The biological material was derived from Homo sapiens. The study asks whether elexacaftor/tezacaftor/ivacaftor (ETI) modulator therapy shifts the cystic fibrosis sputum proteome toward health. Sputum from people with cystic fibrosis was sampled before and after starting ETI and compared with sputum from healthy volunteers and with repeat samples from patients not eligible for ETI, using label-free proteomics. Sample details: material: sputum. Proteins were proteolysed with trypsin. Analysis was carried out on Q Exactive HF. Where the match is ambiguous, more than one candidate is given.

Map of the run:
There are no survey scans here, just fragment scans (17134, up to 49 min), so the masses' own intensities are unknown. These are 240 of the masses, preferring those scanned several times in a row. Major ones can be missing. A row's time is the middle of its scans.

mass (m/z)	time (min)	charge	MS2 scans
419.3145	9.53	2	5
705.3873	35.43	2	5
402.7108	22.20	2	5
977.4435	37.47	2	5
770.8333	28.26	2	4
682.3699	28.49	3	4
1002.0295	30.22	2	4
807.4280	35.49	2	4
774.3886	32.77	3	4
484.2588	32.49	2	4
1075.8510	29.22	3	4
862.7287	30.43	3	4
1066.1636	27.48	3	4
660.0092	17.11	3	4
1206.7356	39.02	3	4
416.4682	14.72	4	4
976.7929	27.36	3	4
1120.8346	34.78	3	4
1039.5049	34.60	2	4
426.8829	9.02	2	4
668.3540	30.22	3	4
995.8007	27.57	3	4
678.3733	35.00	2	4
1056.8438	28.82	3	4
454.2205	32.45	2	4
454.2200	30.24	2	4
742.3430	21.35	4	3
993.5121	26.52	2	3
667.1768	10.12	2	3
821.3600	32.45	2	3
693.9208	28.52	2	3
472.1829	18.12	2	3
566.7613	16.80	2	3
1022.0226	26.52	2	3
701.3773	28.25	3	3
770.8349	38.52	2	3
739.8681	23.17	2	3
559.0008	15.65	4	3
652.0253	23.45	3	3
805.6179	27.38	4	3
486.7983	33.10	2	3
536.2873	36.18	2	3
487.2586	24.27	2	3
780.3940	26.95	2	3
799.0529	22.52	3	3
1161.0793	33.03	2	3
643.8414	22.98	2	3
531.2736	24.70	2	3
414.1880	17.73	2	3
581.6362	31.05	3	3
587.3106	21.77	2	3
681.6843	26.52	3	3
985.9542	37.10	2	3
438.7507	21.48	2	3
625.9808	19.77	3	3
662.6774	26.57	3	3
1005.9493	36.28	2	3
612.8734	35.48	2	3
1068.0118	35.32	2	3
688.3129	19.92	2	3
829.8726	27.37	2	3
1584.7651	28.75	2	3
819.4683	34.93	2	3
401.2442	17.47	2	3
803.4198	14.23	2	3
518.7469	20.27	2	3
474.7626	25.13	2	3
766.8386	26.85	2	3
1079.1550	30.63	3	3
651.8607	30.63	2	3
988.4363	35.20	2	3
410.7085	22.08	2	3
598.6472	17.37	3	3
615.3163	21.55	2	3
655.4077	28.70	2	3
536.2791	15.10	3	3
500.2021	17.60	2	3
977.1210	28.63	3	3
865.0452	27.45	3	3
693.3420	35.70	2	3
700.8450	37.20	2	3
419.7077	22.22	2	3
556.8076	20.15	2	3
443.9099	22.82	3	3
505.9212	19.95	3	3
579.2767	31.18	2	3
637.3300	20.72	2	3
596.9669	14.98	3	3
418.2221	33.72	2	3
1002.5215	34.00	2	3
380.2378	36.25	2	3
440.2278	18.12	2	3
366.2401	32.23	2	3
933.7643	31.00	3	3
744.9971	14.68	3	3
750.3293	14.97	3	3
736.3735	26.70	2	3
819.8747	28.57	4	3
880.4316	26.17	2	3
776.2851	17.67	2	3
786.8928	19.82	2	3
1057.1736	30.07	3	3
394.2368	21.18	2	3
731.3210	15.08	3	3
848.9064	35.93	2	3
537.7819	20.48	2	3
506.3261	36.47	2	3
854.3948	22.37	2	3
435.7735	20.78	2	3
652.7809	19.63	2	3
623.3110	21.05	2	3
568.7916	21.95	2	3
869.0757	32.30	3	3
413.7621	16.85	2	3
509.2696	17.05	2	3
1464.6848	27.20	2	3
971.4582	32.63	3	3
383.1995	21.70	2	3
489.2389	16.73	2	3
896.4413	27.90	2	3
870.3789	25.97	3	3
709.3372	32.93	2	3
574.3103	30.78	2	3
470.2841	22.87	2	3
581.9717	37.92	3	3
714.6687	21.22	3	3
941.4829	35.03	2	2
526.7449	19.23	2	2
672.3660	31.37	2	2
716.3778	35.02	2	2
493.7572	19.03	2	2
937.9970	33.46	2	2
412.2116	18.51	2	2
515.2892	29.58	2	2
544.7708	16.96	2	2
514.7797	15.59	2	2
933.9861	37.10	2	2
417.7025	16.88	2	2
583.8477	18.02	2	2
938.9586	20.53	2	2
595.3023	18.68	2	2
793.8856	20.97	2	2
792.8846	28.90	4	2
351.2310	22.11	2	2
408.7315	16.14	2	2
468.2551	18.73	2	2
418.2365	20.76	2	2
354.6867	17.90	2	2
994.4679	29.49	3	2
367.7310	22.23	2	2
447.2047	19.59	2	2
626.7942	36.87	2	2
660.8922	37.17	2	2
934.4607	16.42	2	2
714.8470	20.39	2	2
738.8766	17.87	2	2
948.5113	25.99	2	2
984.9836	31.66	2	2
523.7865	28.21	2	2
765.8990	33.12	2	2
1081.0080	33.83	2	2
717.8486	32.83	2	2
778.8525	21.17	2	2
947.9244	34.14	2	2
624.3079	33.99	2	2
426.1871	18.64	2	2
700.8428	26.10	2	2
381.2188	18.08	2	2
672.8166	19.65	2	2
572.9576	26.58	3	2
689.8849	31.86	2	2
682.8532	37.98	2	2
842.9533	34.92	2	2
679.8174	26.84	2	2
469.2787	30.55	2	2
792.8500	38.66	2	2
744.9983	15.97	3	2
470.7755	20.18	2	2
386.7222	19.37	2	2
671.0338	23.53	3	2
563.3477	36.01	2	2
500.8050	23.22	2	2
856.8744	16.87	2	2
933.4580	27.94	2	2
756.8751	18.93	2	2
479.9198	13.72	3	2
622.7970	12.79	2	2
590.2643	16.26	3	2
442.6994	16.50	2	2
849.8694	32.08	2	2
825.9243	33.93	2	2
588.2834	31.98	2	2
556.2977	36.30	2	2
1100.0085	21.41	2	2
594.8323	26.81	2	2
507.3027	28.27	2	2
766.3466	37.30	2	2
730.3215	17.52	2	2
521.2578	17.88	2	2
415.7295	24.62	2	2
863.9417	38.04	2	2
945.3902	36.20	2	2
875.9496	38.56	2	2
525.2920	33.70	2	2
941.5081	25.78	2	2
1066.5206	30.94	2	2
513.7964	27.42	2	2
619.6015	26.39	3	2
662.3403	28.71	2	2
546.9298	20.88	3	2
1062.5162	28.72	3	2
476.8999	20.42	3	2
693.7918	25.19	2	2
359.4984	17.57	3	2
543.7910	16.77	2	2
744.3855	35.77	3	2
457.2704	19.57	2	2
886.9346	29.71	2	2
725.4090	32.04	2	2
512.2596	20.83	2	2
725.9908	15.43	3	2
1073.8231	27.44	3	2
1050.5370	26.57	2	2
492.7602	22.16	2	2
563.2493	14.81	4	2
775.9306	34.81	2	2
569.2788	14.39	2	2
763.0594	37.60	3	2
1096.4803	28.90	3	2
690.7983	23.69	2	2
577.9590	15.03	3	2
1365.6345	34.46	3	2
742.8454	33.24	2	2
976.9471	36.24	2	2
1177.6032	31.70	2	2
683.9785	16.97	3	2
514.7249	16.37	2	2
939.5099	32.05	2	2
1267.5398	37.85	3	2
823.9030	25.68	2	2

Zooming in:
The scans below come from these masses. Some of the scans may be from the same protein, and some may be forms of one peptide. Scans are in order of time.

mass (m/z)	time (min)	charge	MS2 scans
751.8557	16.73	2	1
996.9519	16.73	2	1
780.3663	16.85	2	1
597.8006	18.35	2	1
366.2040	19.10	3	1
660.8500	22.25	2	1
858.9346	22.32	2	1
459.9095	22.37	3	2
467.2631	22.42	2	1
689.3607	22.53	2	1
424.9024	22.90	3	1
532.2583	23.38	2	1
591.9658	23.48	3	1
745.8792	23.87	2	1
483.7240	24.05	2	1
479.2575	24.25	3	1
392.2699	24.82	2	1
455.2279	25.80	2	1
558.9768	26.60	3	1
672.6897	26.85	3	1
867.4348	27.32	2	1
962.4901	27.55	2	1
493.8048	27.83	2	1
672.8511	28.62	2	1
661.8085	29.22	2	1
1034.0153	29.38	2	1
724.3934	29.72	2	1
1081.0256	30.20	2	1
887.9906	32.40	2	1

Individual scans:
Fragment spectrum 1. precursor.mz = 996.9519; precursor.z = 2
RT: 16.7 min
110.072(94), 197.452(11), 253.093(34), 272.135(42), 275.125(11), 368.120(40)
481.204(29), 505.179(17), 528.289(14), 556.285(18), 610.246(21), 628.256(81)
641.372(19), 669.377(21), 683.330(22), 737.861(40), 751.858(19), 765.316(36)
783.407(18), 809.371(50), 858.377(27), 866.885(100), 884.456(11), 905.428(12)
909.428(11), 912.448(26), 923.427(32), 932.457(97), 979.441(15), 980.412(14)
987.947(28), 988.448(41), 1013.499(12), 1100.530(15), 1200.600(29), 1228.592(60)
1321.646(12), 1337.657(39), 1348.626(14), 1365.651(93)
Peak labels:
m/z 110.072: imm. H
m/z 253.093: internal HD
m/z 272.135: b2
m/z 275.125: internal HH
m/z 368.120: internal HDD
m/z 481.204: internal HDDL
m/z 505.179: internal HHDD
m/z 528.289: a5
m/z 556.285: b5
m/z 610.246: y5-H2O
m/z 628.256: y5
m/z 683.330: b12++
m/z 751.858: b13++
m/z 765.316: y6
m/z 783.407: b7
m/z 809.371: b14++
m/z 858.377: b15-NH3++
m/z 866.885: b15++
m/z 884.456: a8
m/z 912.448: b8
m/z 923.427: b16++
m/z 980.412: y8
m/z 987.947: prec-H2O++
m/z 988.448: prec-NH3++
m/z 1013.499: b9
m/z 1100.530: b10
m/z 1200.600: a11
m/z 1228.592: b11
m/z 1337.657: a12
m/z 1348.626: b12-NH3
m/z 1365.651: b12
Suggested sequence: RDGQVINETSQHHDDLE
Conf.: high, 99%

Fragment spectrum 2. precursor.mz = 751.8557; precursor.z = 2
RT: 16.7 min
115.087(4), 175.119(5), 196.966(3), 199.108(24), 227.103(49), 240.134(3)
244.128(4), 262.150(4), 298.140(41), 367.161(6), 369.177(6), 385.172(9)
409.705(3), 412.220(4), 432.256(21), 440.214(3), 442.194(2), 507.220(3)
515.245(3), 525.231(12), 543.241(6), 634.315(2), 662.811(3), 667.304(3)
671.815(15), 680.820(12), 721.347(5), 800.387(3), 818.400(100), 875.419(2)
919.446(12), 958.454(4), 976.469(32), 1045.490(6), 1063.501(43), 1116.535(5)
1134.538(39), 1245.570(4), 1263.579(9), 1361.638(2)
Peak labels:
m/z 115.087: a2
m/z 175.119: y1
m/z 199.108: internal TP
m/z 227.103: internal PE
m/z 240.134: b3
m/z 262.150: y2
m/z 298.140: internal APE
m/z 369.177: b4
m/z 385.172: internal PEAS
m/z 409.705: y8++
m/z 412.220: a5
m/z 432.256: y4
m/z 440.214: b5
m/z 442.194: internal PEASG
m/z 543.241: internal PEASGT
m/z 634.315: y6
m/z 667.304: b8-H2O
m/z 671.815: y14-H2O++
m/z 680.820: y14++
m/z 721.347: y7
m/z 800.387: y8-H2O
m/z 818.400: y8
m/z 919.446: y9
m/z 958.454: y10-H2O
m/z 976.469: y10
m/z 1045.490: y11-H2O
m/z 1063.501: y11
m/z 1116.535: y12-H2O
m/z 1134.538: y12
m/z 1245.570: y13-H2O
m/z 1263.579: y13
Suggested sequence: AAPEASGTPSSDAVSR
Conf.: high, 99%

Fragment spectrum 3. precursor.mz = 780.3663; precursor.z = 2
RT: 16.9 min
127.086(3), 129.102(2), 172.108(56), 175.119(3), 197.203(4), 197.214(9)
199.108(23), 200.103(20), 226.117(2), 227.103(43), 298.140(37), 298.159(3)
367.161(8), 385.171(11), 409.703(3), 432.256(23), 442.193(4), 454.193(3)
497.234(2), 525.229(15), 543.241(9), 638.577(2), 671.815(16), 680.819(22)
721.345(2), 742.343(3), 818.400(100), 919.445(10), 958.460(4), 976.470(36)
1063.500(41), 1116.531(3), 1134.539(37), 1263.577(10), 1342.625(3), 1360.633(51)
Relative to scan 2, this peptide measures about 57.02 Da heavier. Shared peaks include scan 2's y8, y8++, y9, y10, y11, y12, y13 and y14++. Shifted by that mass: that scan's b5 to 497.234.
Peak labels:
m/z 172.108: a2
m/z 175.119: y1
m/z 199.108: internal TP
m/z 200.103: b2
m/z 227.103: internal PE
m/z 298.140: internal APE
m/z 385.171: internal PEAS
m/z 409.703: y8++
m/z 432.256: y4
m/z 442.193: internal PEASG
m/z 497.234: b5
m/z 543.241: internal PEASGT
m/z 671.815: y14-H2O++
m/z 680.819: y14++
m/z 721.345: y7
m/z 742.343: b8
m/z 818.400: y8
m/z 919.445: y9
m/z 958.460: y10-H2O
m/z 976.470: y10
m/z 1063.500: y11
m/z 1116.531: y12-H2O
m/z 1134.539: y12
m/z 1263.577: y13
m/z 1342.625: y14-H2O
m/z 1360.633: y14
Suggested sequence: [Carbamidomethyl]-AAPEASGTPSSDAVSR
Conf.: medium, 65%

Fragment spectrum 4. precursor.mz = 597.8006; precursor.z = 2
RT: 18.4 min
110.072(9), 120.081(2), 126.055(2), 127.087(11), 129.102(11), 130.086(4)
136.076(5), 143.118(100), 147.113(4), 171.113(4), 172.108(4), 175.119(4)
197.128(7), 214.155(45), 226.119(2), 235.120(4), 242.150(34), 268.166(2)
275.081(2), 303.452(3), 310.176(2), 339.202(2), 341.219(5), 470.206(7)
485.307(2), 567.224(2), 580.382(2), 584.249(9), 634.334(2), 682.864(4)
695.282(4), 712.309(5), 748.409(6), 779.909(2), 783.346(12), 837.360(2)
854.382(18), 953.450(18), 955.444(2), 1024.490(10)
Peak labels:
m/z 129.102: y1-H2O
m/z 130.086: y1-NH3
m/z 136.076: imm. Y
m/z 143.118: a1
m/z 147.113: y1
m/z 171.113: b1
m/z 214.155: a2
m/z 242.150: b2
m/z 275.081: internal NC[Carbamidomethyl]
m/z 310.176: y2
m/z 341.219: b3
m/z 470.206: y3
m/z 567.224: y4-NH3
m/z 584.249: y4
m/z 695.282: y5-NH3
m/z 712.309: y5
m/z 783.346: y6
m/z 837.360: y7-NH3
m/z 854.382: y7
m/z 953.450: y8
m/z 1024.490: y9
Suggested sequence: [Carbamidomethyl]-IAVAAQNC[Carbamidomethyl]YK
Conf.: fairly high, 85%

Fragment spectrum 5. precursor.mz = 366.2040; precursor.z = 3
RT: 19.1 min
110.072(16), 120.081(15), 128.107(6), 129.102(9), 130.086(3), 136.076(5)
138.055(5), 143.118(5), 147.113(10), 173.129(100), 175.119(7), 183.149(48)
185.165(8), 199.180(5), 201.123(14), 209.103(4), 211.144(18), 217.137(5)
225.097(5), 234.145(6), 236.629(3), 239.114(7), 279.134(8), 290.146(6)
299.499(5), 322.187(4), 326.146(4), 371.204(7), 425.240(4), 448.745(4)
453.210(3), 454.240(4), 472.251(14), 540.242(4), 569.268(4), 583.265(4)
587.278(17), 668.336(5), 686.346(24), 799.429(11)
Peak labels:
m/z 110.072: imm. H
m/z 129.102: y1-H2O
m/z 130.086: y1-NH3
m/z 147.113: y1
m/z 173.129: a2
m/z 183.149: internal LP-CO
m/z 201.123: b2
m/z 211.144: internal LP
m/z 225.097: internal HS
m/z 234.145: y2
m/z 236.629: y4++
m/z 239.114: internal TH
m/z 299.499: y8+++
m/z 326.146: internal THS
m/z 371.204: y3
m/z 425.240: internal PLVD
m/z 448.745: y8++
m/z 453.210: internal VDTH
m/z 454.240: y4-H2O
m/z 472.251: y4
m/z 569.268: y5-H2O
m/z 587.278: y5
m/z 668.336: y6-H2O
m/z 686.346: y6
m/z 799.429: y7
Suggested sequence: SLPLVDTHSK
Conf.: high, 99%

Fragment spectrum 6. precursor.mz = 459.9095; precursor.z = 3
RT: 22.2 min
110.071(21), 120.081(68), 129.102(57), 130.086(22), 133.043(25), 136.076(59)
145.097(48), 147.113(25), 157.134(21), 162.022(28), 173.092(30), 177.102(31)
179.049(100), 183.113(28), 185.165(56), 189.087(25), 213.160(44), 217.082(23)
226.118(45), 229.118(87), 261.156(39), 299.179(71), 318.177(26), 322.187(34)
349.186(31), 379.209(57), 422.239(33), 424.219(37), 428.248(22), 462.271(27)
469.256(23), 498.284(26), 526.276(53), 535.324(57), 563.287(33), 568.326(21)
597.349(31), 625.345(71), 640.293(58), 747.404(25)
Peak labels:
m/z 110.071: imm. H
m/z 120.081: imm. F
m/z 129.102: y1-H2O
m/z 130.086: y1-NH3
m/z 136.076: imm. Y
m/z 147.113: y1
m/z 261.156: y2
m/z 379.209: b3
m/z 424.219: y3
m/z 498.284: a4
m/z 526.276: b4
m/z 597.349: a5
m/z 625.345: b5
m/z 640.293: y5
Suggested sequence: [Carbamidomethyl]-ALHFVISEYNK
Conf.: low, 60%
Competing matches: ALH[Carbamidomethyl]FVISEYNK, very low, 15%
The site of the modification is ambiguous.

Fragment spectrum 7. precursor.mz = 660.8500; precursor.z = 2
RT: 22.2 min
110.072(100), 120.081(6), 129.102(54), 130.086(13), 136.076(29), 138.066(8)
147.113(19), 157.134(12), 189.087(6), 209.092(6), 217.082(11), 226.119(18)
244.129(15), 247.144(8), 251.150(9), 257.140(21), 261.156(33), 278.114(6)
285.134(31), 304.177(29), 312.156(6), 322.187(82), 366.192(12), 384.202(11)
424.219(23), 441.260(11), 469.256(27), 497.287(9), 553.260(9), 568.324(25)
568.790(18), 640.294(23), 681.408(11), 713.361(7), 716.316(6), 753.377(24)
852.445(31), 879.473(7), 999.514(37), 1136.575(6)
Peak labels:
m/z 110.072: imm. H
m/z 120.081: imm. F
m/z 129.102: y1-H2O
m/z 130.086: y1-NH3
m/z 136.076: imm. Y
m/z 147.113: y1
m/z 157.134: a2
m/z 189.087: internal SE-CO
m/z 217.082: internal SE
m/z 244.129: y2-NH3
m/z 247.144: internal FV
m/z 251.150: internal LH
m/z 257.140: internal HF-CO
m/z 261.156: y2
m/z 278.114: internal YN
m/z 285.134: internal HF
m/z 304.177: b3-H2O
m/z 322.187: b3
m/z 384.202: internal HFV
m/z 424.219: y3
m/z 441.260: a4
m/z 469.256: b4
m/z 497.287: internal LHFV
m/z 553.260: y4
m/z 568.324: b5
m/z 568.790: y9++
m/z 640.294: y5
m/z 681.408: b6
m/z 753.377: y6
m/z 852.445: y7
m/z 879.473: b8-H2O
m/z 999.514: y8
m/z 1136.575: y9
Suggested sequence: ALHFVISEYNK
Conf.: high, 99%

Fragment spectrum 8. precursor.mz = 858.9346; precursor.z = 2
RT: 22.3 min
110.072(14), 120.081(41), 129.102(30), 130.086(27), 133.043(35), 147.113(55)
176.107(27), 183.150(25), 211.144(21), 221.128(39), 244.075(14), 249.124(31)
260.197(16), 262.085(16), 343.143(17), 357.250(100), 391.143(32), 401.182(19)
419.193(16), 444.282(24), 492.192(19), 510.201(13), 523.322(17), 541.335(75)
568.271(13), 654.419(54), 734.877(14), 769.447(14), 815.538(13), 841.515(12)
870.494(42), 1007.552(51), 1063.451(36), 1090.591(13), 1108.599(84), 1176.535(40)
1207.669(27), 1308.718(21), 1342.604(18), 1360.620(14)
Peak labels:
m/z 110.072: imm. H
m/z 120.081: imm. F
m/z 129.102: y1-H2O
m/z 130.086: y1-NH3
m/z 133.043: imm. C(cam)
m/z 147.113: y1
m/z 183.150: internal LP-CO
m/z 211.144: internal LP
m/z 221.128: a2
m/z 244.075: internal TC[Carbamidomethyl]-H2O
m/z 249.124: b2
m/z 260.197: y2
m/z 262.085: internal TC[Carbamidomethyl]
m/z 357.250: y3
m/z 391.143: b3-H2O
m/z 444.282: y4
m/z 492.192: b4-H2O
m/z 510.201: b4
m/z 523.322: y5-H2O
m/z 541.335: y5
m/z 654.419: y6
m/z 734.877: y13++
m/z 769.447: y7
m/z 870.494: y8
m/z 1007.552: y9
m/z 1063.451: b9
m/z 1090.591: y10-H2O
m/z 1108.599: y10
m/z 1176.535: b10
m/z 1207.669: y11
m/z 1308.718: y12
m/z 1342.604: b12-H2O
m/z 1360.620: b12
Suggested sequence: FTC[Carbamidomethyl]TVTHTDLPSPLK
Conf.: high, 99%

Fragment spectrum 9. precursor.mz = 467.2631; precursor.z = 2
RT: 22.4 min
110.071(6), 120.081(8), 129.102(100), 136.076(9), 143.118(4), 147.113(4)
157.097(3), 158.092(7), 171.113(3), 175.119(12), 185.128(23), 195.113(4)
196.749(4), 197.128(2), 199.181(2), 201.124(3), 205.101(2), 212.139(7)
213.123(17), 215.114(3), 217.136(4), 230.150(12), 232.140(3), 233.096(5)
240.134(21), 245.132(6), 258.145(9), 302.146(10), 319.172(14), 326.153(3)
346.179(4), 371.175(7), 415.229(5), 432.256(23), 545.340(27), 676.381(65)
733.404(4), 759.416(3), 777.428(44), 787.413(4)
Peak labels:
m/z 129.102: a1
m/z 157.097: b1
m/z 158.092: y1-NH3
m/z 175.119: y1
m/z 201.124: internal IS
m/z 205.101: internal TM-CO
m/z 215.114: y2-NH3
m/z 217.136: internal ML-CO
m/z 230.150: a2
m/z 232.140: y2
m/z 233.096: internal TM
m/z 240.134: b2-H2O
m/z 245.132: internal ML
m/z 258.145: b2
m/z 302.146: y3-NH3
m/z 319.172: y3
m/z 346.179: internal TML
m/z 371.175: b3-H2O
m/z 415.229: y4-NH3
m/z 432.256: y4
m/z 545.340: y5
m/z 676.381: y6
m/z 777.428: y7
Suggested sequence: [Carbamidomethyl]-VTMLISGR
Conf.: fairly high, 90%

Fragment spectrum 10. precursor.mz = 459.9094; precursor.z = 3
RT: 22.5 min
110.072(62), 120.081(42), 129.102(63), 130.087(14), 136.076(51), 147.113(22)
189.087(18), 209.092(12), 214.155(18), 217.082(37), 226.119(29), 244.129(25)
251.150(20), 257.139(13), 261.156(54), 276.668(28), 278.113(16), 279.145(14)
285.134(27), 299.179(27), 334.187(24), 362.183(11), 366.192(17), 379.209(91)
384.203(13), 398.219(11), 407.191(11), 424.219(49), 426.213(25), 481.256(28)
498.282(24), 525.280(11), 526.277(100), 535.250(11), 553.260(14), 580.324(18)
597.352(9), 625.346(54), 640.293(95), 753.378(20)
Against scan 7, this peptide measures about 57.02 Da heavier. Recurring here: that scan's y1, y2, y3, y4, y5 and y6. Moved by the same mass: that scan's b3 to 379.209, b4 to 526.277, b5 to 625.346.
Peak labels:
m/z 110.072: imm. H
m/z 120.081: imm. F
m/z 129.102: y1-H2O
m/z 130.087: y1-NH3
m/z 136.076: imm. Y
m/z 147.113: y1
m/z 189.087: internal SE-CO
m/z 214.155: a2
m/z 217.082: internal SE
m/z 244.129: y2-NH3
m/z 251.150: internal LH
m/z 257.139: internal HF-CO
m/z 261.156: y2
m/z 278.113: internal YN
m/z 285.134: internal HF
m/z 379.209: b3
m/z 384.203: internal HFV
m/z 398.219: internal LHF
m/z 407.191: y3-NH3
m/z 424.219: y3
m/z 498.282: a4
m/z 526.277: b4
m/z 535.250: y4-H2O
m/z 553.260: y4
m/z 597.352: a5
m/z 625.346: b5
m/z 640.293: y5
m/z 753.378: y6
Suggested sequence: [Carbamidomethyl]-ALHFVISEYNK
Conf.: medium, 70%
Competing matches: ALH[Carbamidomethyl]FVISEYNK, very low, 5%
The site of the modification is ambiguous.

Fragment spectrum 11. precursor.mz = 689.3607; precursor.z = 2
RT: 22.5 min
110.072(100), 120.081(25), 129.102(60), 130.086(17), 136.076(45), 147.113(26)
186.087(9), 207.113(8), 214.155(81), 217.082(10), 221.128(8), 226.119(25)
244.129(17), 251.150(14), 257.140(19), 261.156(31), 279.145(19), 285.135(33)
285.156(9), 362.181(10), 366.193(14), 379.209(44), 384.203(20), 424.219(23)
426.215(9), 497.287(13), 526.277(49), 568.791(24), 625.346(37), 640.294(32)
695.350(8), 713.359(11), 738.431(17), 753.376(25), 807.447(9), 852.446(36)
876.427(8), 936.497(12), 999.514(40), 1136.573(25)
Against scan 7, the neutral mass is about 57.02 Da heavier. Recurring here: scan 7's y2, y3, y5, y6, y7, y8, y9 and y9++. Shifted by that mass: scan 7's b3 to 379.209, b4 to 526.277, b5 to 625.346, b6 to 738.431.
Peak labels:
m/z 110.072: imm. H
m/z 120.081: imm. F
m/z 129.102: y1-H2O
m/z 130.086: y1-NH3
m/z 136.076: imm. Y
m/z 147.113: y1
m/z 214.155: a2
m/z 217.082: internal SE
m/z 244.129: y2-NH3
m/z 251.150: internal LH
m/z 257.140: internal HF-CO
m/z 261.156: y2
m/z 285.135: internal HF
m/z 379.209: b3
m/z 384.203: internal HFV
m/z 424.219: y3
m/z 497.287: internal LHFV
m/z 526.277: b4
m/z 568.791: y9++
m/z 625.346: b5
m/z 640.294: y5
m/z 738.431: b6
m/z 753.376: y6
m/z 807.447: b7-H2O
m/z 852.446: y7
m/z 936.497: b8-H2O
m/z 999.514: y8
m/z 1136.573: y9
Suggested sequence: [Carbamidomethyl]-ALHFVISEYNK
Conf.: medium, 75%

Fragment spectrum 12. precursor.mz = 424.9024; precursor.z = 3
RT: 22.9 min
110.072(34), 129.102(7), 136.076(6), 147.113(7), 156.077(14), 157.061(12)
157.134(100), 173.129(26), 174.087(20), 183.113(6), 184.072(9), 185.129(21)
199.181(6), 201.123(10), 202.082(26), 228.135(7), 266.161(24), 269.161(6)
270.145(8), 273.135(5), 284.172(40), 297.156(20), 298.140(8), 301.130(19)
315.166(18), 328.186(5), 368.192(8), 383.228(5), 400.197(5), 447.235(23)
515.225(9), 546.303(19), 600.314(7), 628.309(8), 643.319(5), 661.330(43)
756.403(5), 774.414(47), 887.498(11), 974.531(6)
Peak labels:
m/z 110.072: imm. H
m/z 129.102: y1-H2O
m/z 136.076: imm. Y
m/z 147.113: y1
m/z 157.134: a2
m/z 173.129: internal SI-CO
m/z 174.087: internal NS-CO
m/z 183.113: internal SI-H2O
m/z 184.072: internal NS-H2O
m/z 185.129: b2
m/z 201.123: internal SI
m/z 202.082: internal NS
m/z 228.135: internal LN
m/z 266.161: y2-H2O
m/z 273.135: internal YH-CO
m/z 284.172: y2
m/z 297.156: internal LNS-H2O
m/z 301.130: internal YH
m/z 315.166: internal LNS
m/z 328.186: internal IDV
m/z 368.192: b4-H2O
m/z 400.197: internal VYH
m/z 447.235: y3
m/z 515.225: internal DVYH
m/z 546.303: y4
m/z 643.319: y5-H2O
m/z 661.330: y5
m/z 756.403: y6-H2O
m/z 774.414: y6
m/z 887.498: y7
m/z 974.531: y8
Suggested sequence: ALNSIIDVYHK
Conf.: high, 99%

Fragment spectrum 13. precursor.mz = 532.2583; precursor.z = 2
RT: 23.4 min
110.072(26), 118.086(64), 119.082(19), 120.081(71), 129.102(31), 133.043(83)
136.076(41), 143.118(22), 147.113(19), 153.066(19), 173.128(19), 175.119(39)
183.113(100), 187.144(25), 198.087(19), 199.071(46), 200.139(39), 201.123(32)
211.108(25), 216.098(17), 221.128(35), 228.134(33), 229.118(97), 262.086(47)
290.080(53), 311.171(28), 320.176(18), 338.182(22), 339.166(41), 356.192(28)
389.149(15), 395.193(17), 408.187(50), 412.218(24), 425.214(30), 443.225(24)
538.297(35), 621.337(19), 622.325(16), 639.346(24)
Peak labels:
m/z 118.086: y1
m/z 133.043: imm. C(cam)
m/z 200.139: a2
m/z 211.108: b2-NH3
m/z 228.134: b2
m/z 229.118: y2-H2O
m/z 338.182: b3-H2O
m/z 339.166: b3-NH3
m/z 356.192: b3
m/z 389.149: y3-H2O
m/z 425.214: b4-H2O
m/z 443.225: b4
m/z 538.297: b5-H2O
m/z 639.346: b6-H2O
Suggested sequence: QVQSLTC[Carbamidomethyl]EV
Conf.: high, 99%

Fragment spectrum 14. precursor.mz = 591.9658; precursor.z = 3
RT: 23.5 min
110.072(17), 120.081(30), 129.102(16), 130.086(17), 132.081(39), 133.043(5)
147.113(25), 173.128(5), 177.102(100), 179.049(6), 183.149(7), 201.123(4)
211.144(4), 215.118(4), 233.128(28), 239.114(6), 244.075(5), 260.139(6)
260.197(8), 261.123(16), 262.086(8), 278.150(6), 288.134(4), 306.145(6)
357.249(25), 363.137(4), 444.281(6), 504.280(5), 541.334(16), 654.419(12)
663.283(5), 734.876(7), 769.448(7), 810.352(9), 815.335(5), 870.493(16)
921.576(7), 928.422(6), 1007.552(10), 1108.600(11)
Relative to scan 8, this peptide measures about 57.02 Da heavier. The peaks in common include that scan's y4, y5, y6, y7, y8, y9, y10 and y13++. Moved by the same mass: that scan's b2 to 306.145.
Peak labels:
m/z 110.072: imm. H
m/z 120.081: imm. F
m/z 129.102: y1-H2O
m/z 130.086: y1-NH3
m/z 133.043: imm. C(cam)
m/z 147.113: y1
m/z 173.128: internal TV-CO
m/z 177.102: a1
m/z 183.149: internal LP-CO
m/z 201.123: internal TV
m/z 211.144: internal LP
m/z 239.114: internal TH
m/z 244.075: internal TC[Carbamidomethyl]-H2O
m/z 260.197: y2
m/z 262.086: internal TC[Carbamidomethyl]
m/z 278.150: a2
m/z 288.134: b2-H2O
m/z 306.145: b2
m/z 357.249: y3
m/z 444.281: y4
m/z 504.280: y9++
m/z 541.334: y5
m/z 654.419: y6
m/z 734.876: y13++
m/z 769.448: y7
m/z 870.493: y8
m/z 1007.552: y9
m/z 1108.600: y10
Suggested sequence: [Carbamidomethyl]-FTC[Carbamidomethyl]TVTHTDLPSPLK
Conf.: medium, 70%

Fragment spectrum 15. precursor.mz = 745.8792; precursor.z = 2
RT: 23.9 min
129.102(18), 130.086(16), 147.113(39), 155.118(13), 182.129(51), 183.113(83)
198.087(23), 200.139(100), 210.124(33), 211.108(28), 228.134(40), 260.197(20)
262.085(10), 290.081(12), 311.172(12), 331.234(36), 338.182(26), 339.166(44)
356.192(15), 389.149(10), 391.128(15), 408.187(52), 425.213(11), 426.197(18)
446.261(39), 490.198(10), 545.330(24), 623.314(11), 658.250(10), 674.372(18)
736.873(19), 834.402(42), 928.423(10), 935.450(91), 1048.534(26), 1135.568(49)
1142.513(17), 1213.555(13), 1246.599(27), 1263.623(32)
Compared with scan 13, this peptide measures about 427.24 Da heavier. The peaks in common include scan 13's b2 and b3. Moved by the same mass: that scan's y1 to 545.330 (y5 here).
Peak labels:
m/z 129.102: y1-H2O
m/z 130.086: y1-NH3
m/z 147.113: y1
m/z 200.139: a2
m/z 210.124: b2-H2O
m/z 211.108: b2-NH3
m/z 228.134: b2
m/z 260.197: y2
m/z 262.085: internal TC[Carbamidomethyl]
m/z 290.081: internal C[Carbamidomethyl]E
m/z 331.234: y3
m/z 338.182: b3-H2O
m/z 339.166: b3-NH3
m/z 356.192: b3
m/z 389.149: internal C[Carbamidomethyl]EV
m/z 391.128: internal TC[Carbamidomethyl]E
m/z 425.213: b4-H2O
m/z 426.197: b4-NH3
m/z 446.261: y4
m/z 490.198: internal TC[Carbamidomethyl]EV
m/z 545.330: y5
m/z 623.314: y11-H2O++
m/z 674.372: y6
m/z 736.873: prec-H2O++
m/z 834.402: y7
m/z 928.423: b8-H2O
m/z 935.450: y8
m/z 1048.534: y9
m/z 1135.568: y10
m/z 1142.513: b10-H2O
m/z 1213.555: b11-H2O
m/z 1246.599: y11-NH3
m/z 1263.623: y11
Suggested sequence: QVQSLTC[Carbamidomethyl]EVDALK
Conf.: high, 99%

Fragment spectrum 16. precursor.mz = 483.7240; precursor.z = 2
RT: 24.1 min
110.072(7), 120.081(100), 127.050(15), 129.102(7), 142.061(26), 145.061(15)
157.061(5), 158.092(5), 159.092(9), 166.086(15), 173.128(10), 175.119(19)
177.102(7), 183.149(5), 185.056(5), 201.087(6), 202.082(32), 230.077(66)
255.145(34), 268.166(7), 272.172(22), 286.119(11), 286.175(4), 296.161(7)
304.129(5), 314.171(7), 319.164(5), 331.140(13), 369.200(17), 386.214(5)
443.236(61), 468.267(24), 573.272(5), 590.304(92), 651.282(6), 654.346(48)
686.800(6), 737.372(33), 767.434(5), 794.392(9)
Peak labels:
m/z 120.081: imm. F
m/z 145.061: a1
m/z 158.092: y1-NH3
m/z 175.119: y1
m/z 202.082: a2
m/z 230.077: b2
m/z 255.145: y2-NH3
m/z 272.172: y2
m/z 386.214: y3
m/z 443.236: y4
m/z 573.272: y5-NH3
m/z 590.304: y5
m/z 737.372: y6
m/z 794.392: y7
Suggested sequence: [Carbamidomethyl]-DGFFGNPR
Conf.: fairly high, 85%

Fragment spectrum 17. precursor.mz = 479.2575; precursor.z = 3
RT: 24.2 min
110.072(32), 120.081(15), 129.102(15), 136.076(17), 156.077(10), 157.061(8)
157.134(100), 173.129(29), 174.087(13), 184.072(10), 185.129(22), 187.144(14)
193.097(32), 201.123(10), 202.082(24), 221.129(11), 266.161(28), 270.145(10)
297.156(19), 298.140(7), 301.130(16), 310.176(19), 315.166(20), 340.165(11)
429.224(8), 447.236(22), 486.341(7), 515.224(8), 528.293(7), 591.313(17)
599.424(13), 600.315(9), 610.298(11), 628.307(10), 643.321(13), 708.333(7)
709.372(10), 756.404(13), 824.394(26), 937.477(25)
Compared with scan 12, this peptide measures about 163.07 Da heavier. Recurring here: that scan's b2. Shifted by that mass: scan 12's y1 to 310.176 (y2 here), y2 to 447.236 (y3 here), y3 to 610.298 (y4 here), y4 to 709.372 (y5 here), y5 to 824.394 (y6 here).
Peak labels:
m/z 110.072: imm. H
m/z 136.076: imm. Y
m/z 157.134: a2
m/z 173.129: internal SI-CO
m/z 174.087: internal NS-CO
m/z 184.072: internal NS-H2O
m/z 185.129: b2
m/z 201.123: internal SI
m/z 202.082: internal NS
m/z 266.161: internal HK
m/z 297.156: internal LNS-H2O
m/z 301.130: internal YH
m/z 310.176: y2
m/z 315.166: internal LNS
m/z 429.224: y3-H2O
m/z 447.236: y3
m/z 515.224: internal DVYH
m/z 528.293: internal VYHK
m/z 610.298: y4
m/z 709.372: y5
m/z 824.394: y6
m/z 937.477: y7
Suggested sequence: ALNSIIDVYHKY
Conf.: high, 99%

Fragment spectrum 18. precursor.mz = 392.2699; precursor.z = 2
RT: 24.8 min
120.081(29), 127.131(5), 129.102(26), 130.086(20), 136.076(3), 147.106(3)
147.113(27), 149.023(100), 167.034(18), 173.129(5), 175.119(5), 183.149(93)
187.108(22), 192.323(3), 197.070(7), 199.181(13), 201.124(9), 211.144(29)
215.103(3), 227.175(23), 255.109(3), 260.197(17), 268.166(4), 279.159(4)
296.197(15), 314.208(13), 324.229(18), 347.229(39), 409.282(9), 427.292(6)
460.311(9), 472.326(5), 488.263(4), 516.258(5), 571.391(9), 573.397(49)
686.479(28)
Peak labels:
m/z 129.102: y1-H2O
m/z 130.086: y1-NH3
m/z 147.113: y1
m/z 173.129: internal IS-CO
m/z 183.149: a2
m/z 199.181: internal LL-CO
m/z 201.124: internal IS
m/z 211.144: b2
m/z 227.175: internal LL
m/z 260.197: y2
m/z 296.197: internal LIS-H2O
m/z 314.208: internal LIS
m/z 324.229: b3
m/z 347.229: y3
m/z 427.292: internal LLIS
m/z 460.311: y4
m/z 573.397: y5
m/z 686.479: y6
Suggested sequence: PLLISLK
Conf.: high, 99%

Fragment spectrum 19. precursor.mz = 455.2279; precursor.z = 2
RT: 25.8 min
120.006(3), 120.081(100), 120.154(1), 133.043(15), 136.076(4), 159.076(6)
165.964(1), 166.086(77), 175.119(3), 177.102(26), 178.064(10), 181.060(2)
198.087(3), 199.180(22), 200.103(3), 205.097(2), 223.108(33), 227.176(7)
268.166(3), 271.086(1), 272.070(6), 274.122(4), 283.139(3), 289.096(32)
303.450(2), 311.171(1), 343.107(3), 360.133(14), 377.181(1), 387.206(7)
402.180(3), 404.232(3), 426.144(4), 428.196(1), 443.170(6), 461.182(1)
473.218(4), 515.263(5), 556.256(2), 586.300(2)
Peak labels:
m/z 120.081: imm. F
m/z 133.043: imm. C(cam)
m/z 159.076: internal TG
m/z 166.086: y1
m/z 199.180: a2
m/z 200.103: internal QA
m/z 205.097: y2-H2O
m/z 223.108: y2
m/z 227.176: b2
m/z 274.122: internal IC[Carbamidomethyl]
m/z 289.096: internal C[Carbamidomethyl]Q
m/z 360.133: internal C[Carbamidomethyl]QA
m/z 377.181: y4-H2O
m/z 387.206: b3
m/z 402.180: internal IC[Carbamidomethyl]Q
m/z 461.182: internal C[Carbamidomethyl]QAT
m/z 473.218: internal IC[Carbamidomethyl]QA
m/z 515.263: b4
m/z 586.300: b5
Suggested sequence: LIC[Carbamidomethyl]QATGF
Conf.: high, 99%

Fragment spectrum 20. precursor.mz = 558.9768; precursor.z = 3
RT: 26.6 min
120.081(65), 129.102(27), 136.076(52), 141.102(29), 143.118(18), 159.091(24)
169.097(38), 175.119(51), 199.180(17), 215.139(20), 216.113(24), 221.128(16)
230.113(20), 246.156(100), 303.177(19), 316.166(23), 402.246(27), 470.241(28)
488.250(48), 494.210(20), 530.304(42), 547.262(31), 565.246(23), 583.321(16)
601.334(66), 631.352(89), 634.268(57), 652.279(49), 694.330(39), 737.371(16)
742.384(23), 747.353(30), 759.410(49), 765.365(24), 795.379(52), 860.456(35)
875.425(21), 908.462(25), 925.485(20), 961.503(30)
Peak labels:
m/z 120.081: imm. F
m/z 141.102: a2
m/z 169.097: b2
m/z 175.119: y1
m/z 215.139: internal LT
m/z 230.113: internal TQ
m/z 303.177: y2
m/z 316.166: b3
m/z 402.246: y3
m/z 470.241: b5-H2O
m/z 488.250: b5
m/z 530.304: y4
m/z 583.321: b6-H2O
m/z 601.334: b6
m/z 631.352: y5
m/z 742.384: y6-NH3
m/z 759.410: y6
m/z 860.456: y7
m/z 961.503: y8
Suggested sequence: PAFTALLTTQTQVQR
Conf.: high, 99%

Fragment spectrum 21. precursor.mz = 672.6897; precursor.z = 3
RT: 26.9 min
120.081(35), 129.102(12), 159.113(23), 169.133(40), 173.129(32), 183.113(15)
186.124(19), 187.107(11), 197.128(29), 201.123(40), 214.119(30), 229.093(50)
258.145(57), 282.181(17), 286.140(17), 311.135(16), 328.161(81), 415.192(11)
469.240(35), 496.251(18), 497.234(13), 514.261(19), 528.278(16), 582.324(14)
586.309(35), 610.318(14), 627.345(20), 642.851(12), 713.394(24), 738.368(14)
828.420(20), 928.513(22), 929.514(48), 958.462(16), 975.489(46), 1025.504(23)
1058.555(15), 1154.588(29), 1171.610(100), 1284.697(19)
Peak labels: no assignments
Suggested sequence: no reliable match

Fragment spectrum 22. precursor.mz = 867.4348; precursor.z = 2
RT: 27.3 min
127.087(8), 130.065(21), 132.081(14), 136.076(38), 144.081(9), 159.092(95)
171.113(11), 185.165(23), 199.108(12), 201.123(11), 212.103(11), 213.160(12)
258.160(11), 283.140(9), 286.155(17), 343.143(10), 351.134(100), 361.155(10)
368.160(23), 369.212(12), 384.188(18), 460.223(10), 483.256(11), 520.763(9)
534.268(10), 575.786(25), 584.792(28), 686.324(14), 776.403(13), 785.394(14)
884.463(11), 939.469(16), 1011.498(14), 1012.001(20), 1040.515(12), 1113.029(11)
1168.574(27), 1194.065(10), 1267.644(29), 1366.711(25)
Peak labels:
m/z 136.076: imm. Y
m/z 159.092: imm. W
m/z 171.113: a2
m/z 199.108: b2
m/z 212.103: internal PN
m/z 258.160: internal VW-CO
m/z 283.140: internal PNA
m/z 286.155: internal VW
m/z 368.160: y2
m/z 384.188: b4
m/z 483.256: b5
m/z 520.763: b10++
m/z 575.786: b11-H2O++
m/z 584.792: b11++
m/z 776.403: b8
m/z 939.469: b9
m/z 1040.515: b10
m/z 1168.574: b11
m/z 1267.644: b12
m/z 1366.711: b13
Suggested sequence: TPNAVVGHYTQVVWY
Conf.: high, 99%

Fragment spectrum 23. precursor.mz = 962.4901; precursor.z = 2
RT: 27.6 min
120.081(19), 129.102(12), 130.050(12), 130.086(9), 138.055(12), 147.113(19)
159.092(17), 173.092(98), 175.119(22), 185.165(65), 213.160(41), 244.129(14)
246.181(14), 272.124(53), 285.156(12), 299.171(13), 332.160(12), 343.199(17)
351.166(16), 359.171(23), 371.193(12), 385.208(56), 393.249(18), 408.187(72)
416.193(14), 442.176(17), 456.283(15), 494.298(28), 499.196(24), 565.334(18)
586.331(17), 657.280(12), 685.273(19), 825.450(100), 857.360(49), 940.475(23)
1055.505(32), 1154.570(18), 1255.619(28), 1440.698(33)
Peak labels:
m/z 120.081: imm. F
m/z 129.102: y1-H2O
m/z 130.086: y1-NH3
m/z 147.113: y1
m/z 173.092: internal AT
m/z 185.165: a2
m/z 213.160: b2
m/z 246.181: y2
m/z 272.124: internal VGD
m/z 285.156: internal VGQ
m/z 332.160: internal PYA
m/z 371.193: internal VGDV
m/z 385.208: b4
m/z 393.249: y3
m/z 494.298: y4
m/z 565.334: y5
m/z 825.450: y7
m/z 940.475: y8
m/z 1055.505: y9
m/z 1154.570: y10
m/z 1255.619: y11
m/z 1440.698: y13
Suggested sequence: LVGDVGQTVDDPYATFVK
Conf.: high, 99%

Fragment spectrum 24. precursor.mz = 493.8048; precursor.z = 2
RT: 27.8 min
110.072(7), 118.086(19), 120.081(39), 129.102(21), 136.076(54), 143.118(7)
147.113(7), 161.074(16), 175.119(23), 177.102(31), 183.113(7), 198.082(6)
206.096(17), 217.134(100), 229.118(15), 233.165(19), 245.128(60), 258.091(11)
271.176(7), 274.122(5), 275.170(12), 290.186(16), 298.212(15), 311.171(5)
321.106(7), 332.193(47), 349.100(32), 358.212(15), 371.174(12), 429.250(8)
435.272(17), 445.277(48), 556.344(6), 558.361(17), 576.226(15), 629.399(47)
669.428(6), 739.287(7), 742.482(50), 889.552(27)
Peak labels:
m/z 120.081: imm. F
m/z 129.102: y1-H2O
m/z 147.113: y1
m/z 217.134: a2
m/z 245.128: b2
m/z 358.212: b3
m/z 629.399: y6
m/z 669.428: b6
m/z 742.482: y7
Suggested sequence: FPIVLVGNK
Conf.: medium, 65%

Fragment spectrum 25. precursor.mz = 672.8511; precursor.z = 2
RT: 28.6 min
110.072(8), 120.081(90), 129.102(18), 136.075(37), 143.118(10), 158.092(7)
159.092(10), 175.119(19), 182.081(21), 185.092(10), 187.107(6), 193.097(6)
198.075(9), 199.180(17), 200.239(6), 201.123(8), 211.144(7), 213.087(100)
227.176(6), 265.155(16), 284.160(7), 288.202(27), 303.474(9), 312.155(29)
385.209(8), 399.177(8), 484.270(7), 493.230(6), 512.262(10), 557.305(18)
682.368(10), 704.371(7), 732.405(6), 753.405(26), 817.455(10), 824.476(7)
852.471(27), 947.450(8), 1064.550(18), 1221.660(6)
Peak labels:
m/z 110.072: imm. H
m/z 120.081: imm. F
m/z 136.075: imm. Y
m/z 182.081: y1
m/z 312.155: internal VPD
m/z 399.177: b4
m/z 484.270: a5
m/z 493.230: y4
m/z 512.262: b5
m/z 682.368: b7
m/z 753.405: b8
m/z 824.476: a9
m/z 852.471: b9
m/z 1064.550: b11
Suggested sequence: GFGHIGIAVPDVY
Conf.: high, 99%

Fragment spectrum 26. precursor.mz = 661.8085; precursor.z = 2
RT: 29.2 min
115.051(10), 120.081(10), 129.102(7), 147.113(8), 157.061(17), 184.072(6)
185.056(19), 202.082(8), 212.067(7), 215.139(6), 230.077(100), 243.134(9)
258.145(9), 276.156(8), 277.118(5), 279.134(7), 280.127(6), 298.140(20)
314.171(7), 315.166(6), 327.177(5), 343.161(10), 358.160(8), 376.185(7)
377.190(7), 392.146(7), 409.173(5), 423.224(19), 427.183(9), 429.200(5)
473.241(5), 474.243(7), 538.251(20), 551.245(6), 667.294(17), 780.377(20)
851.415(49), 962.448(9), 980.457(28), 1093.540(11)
Peak labels:
m/z 120.081: imm. F
m/z 129.102: y1-H2O
m/z 147.113: y1
m/z 202.082: a2
m/z 212.067: b2-H2O
m/z 215.139: internal LE-CO
m/z 230.077: b2
m/z 243.134: internal LE
m/z 258.145: y2-H2O
m/z 276.156: y2
m/z 277.118: internal FE
m/z 314.171: internal LEA
m/z 315.166: a3
m/z 343.161: b3
m/z 358.160: internal N[Deamidated]LE
m/z 392.146: internal EDF
m/z 423.224: y3
m/z 429.200: internal N[Deamidated]LEA
m/z 538.251: y4
m/z 667.294: y5
m/z 780.377: y6
m/z 851.415: y7
m/z 962.448: y8-H2O
m/z 980.457: y8
m/z 1093.540: y9
Suggested sequence: NN[Deamidated]LEALEDFEK
Conf.: low, 60%
Competing matches: N[Deamidated]NLEALEDFEK, low, 40%
The site of the modification is ambiguous.

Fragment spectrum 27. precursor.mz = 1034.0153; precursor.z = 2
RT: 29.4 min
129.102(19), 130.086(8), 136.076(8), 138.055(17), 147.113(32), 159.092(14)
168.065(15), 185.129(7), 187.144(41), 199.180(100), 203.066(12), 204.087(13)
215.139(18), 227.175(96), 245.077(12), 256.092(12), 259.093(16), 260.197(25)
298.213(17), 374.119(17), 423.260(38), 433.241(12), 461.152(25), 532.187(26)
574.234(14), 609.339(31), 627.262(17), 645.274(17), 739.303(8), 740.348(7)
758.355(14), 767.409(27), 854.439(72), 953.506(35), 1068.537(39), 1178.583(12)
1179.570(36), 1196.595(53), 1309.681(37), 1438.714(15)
Peak labels:
m/z 129.102: y1-H2O
m/z 130.086: y1-NH3
m/z 136.076: imm. Y
m/z 147.113: y1
m/z 159.092: imm. W
m/z 185.129: internal LA
m/z 199.180: a2
m/z 203.066: internal SD
m/z 227.175: b2
m/z 245.077: internal DE
m/z 259.093: internal EE
m/z 260.197: y2
m/z 298.213: b3
m/z 374.119: internal DEE
m/z 423.260: y3
m/z 461.152: internal SDEE
m/z 609.339: y4
m/z 740.348: b7-H2O
m/z 758.355: b7
m/z 767.409: y6
m/z 854.439: y7
m/z 953.506: y8
m/z 1068.537: y9
m/z 1178.583: y10-H2O
m/z 1179.570: y10-NH3
m/z 1196.595: y10
m/z 1309.681: y11
m/z 1438.714: y12
Suggested sequence: LLASDEEIQDVSGTWYLK
Conf.: high, 99%

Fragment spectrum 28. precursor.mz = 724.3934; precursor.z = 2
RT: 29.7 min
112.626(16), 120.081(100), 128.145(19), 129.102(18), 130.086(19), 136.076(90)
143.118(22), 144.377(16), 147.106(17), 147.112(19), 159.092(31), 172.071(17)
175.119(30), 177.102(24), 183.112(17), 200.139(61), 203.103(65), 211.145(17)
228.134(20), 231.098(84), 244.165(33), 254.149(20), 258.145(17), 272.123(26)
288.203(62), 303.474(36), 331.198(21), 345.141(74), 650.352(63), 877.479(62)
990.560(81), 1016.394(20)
Peak labels:
m/z 120.081: imm. F
m/z 129.102: y1-H2O
m/z 130.086: y1-NH3
m/z 147.112: y1
m/z 200.139: internal NL-CO
m/z 203.103: a2
m/z 228.134: internal NL
m/z 231.098: b2
m/z 244.165: y2
m/z 331.198: y3
m/z 345.141: b3
m/z 650.352: y6
m/z 877.479: y8
m/z 990.560: y9
Suggested sequence: TENLLNIFATSPK
Conf.: high, 99%

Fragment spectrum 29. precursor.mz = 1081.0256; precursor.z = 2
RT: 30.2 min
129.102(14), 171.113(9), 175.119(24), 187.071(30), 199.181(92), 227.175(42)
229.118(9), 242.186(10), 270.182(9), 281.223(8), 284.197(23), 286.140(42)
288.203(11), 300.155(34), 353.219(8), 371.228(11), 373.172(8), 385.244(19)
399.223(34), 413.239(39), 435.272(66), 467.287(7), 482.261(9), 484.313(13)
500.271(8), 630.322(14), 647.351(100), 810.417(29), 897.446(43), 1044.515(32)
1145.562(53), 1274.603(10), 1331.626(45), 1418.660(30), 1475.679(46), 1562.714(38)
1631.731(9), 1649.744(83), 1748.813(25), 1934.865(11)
Peak labels:
m/z 171.113: internal IG
m/z 175.119: y1
m/z 187.071: internal GE
m/z 199.181: a2
m/z 227.175: b2
m/z 229.118: internal EV
m/z 284.197: b3
m/z 286.140: internal GEV
m/z 288.203: y2
m/z 300.155: internal IGE
m/z 373.172: internal GEVS
m/z 385.244: a4
m/z 399.223: internal IGEV
m/z 413.239: b4
m/z 435.272: y3
m/z 630.322: y5-NH3
m/z 647.351: y5
m/z 810.417: y6
m/z 897.446: y7
m/z 1044.515: y8
m/z 1145.562: y9
m/z 1274.603: y10
m/z 1331.626: y11
m/z 1418.660: y12
m/z 1475.679: y13
m/z 1562.714: y14
m/z 1631.731: y15-H2O
m/z 1649.744: y15
m/z 1748.813: y16
m/z 1934.865: y18
Suggested sequence: LIGEVSSGSGETFSYPDFLR
Conf.: high, 99%

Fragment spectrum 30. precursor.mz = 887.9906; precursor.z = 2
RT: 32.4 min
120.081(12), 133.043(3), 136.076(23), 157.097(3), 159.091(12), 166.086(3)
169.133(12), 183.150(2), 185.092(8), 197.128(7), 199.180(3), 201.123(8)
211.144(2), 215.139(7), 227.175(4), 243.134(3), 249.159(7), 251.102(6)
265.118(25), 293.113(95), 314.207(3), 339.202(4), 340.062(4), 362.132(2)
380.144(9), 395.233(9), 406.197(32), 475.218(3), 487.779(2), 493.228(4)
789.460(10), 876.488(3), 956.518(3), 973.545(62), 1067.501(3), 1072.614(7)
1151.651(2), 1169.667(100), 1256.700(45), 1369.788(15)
Peak labels:
m/z 120.081: imm. F
m/z 136.076: imm. Y
m/z 157.097: internal SP-CO
m/z 169.133: internal PV-CO
m/z 183.150: internal PL-CO
m/z 185.092: internal SP
m/z 197.128: internal PV
m/z 199.180: internal IL-CO
m/z 201.123: internal LS
m/z 211.144: internal PL
m/z 215.139: internal EI-CO
m/z 227.175: internal IL
m/z 243.134: internal EI
m/z 265.118: a2
m/z 293.113: b2
m/z 314.207: internal ILS
m/z 406.197: b3
m/z 789.460: y7
m/z 876.488: y8
m/z 956.518: y9-NH3
m/z 973.545: y9
m/z 1072.614: y10
m/z 1151.651: y11-H2O
m/z 1169.667: y11
m/z 1256.700: y12
m/z 1369.788: y13
Suggested sequence: YEILSPVPSPLFSIGR
Conf.: high, 99%

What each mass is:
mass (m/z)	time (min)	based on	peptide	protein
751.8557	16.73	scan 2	AAPEASGTPSSDAVSR	CORO1A
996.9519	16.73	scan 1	RDGQVINETSQHHDDLE	VIM
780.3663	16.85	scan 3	[Carbamidomethyl]-AAPEASGTPSSDAVSR (uncertain)	CORO1A, if the peptide is right
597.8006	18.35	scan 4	[Carbamidomethyl]-IAVAAQNC[Carbamidomethyl]YK	TPI1
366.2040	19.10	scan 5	SLPLVDTHSK	VIM
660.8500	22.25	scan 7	ALHFVISEYNK	CST2
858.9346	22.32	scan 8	FTC[Carbamidomethyl]TVTHTDLPSPLK	IGHM (or a close relative)
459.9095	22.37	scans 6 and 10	[Carbamidomethyl]-ALHFVISEYNK (uncertain)	CST2, if the peptide is right
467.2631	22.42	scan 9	[Carbamidomethyl]-VTMLISGR	LCN1
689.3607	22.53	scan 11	[Carbamidomethyl]-ALHFVISEYNK (uncertain)	CST2, if the peptide is right
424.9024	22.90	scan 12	ALNSIIDVYHK	S100A8
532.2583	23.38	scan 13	QVQSLTC[Carbamidomethyl]EV	VIM
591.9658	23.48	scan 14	[Carbamidomethyl]-FTC[Carbamidomethyl]TVTHTDLPSPLK (uncertain)	IGHM (or a close relative), if the peptide is right
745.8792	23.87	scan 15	QVQSLTC[Carbamidomethyl]EVDALK	VIM
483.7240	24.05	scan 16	[Carbamidomethyl]-DGFFGNPR	IGHM (or a close relative)
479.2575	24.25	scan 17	ALNSIIDVYHKY	S100A8
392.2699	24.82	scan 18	PLLISLK	CORO1A (or a close relative)
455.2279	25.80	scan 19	LIC[Carbamidomethyl]QATGF	IGHM (or a close relative)
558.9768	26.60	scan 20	PAFTALLTTQTQVQR	CRISP3
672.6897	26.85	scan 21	unassigned	-
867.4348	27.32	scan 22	TPNAVVGHYTQVVWY	CRISP3
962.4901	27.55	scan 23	LVGDVGQTVDDPYATFVK	CFL1
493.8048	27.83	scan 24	FPIVLVGNK (uncertain)	DIRAS3, if the peptide is right
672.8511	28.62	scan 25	GFGHIGIAVPDVY	GLO1
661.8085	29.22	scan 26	NN[Deamidated]LEALEDFEK (site uncertain)	LCN1 (or a close relative)
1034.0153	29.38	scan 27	LLASDEEIQDVSGTWYLK	LCN1 (or a close relative)
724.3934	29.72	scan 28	TENLLNIFATSPK	ABCA13
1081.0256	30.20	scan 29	LIGEVSSGSGETFSYPDFLR	AIF1
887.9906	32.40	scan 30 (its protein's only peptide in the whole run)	YEILSPVPSPLFSIGR	CDHR4 (rests on one peptide)

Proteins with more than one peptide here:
- Scans 1, 5, 13 and 15: 4 peptides of Vimentin (VIM, P08670). These scans cover residues 322-334, 430-439 and 450-466 of its 466 residues.
- Scans 2 and 18: 2 peptides of Coronin-1A (CORO1A, P31146). These scans cover residues 387-393 and 417-432 of its 461 residues. 1 of the peptides could also come from a close relative. Scan 3 may belong here too.
- Scans 8, 16 and 19: 3 peptides of Immunoglobulin heavy constant mu (IGHM, P01871). These scans cover residues 121-128, 132-139 and 301-315 of its 474 residues. Each could also come from a close relative. Scan 14 may belong here too.
- Scans 9, 26 and 27: 3 peptides of Lipocalin-1 (LCN1, P31025). These scans cover residues 21-38, 71-78 and 140-150 of its 176 residues. 2 of the peptides could also come from a close relative.
- Scans 12 and 17: 2 peptides of Protein S100-A8 (S100A8, P05109). These scans cover residues 8-19 of its 93 residues.
- Scans 20 and 22: 2 peptides of Cysteine-rich secretory protein 3 (CRISP3, P54108). These scans cover residues 26-40 and 131-145 of its 245 residues.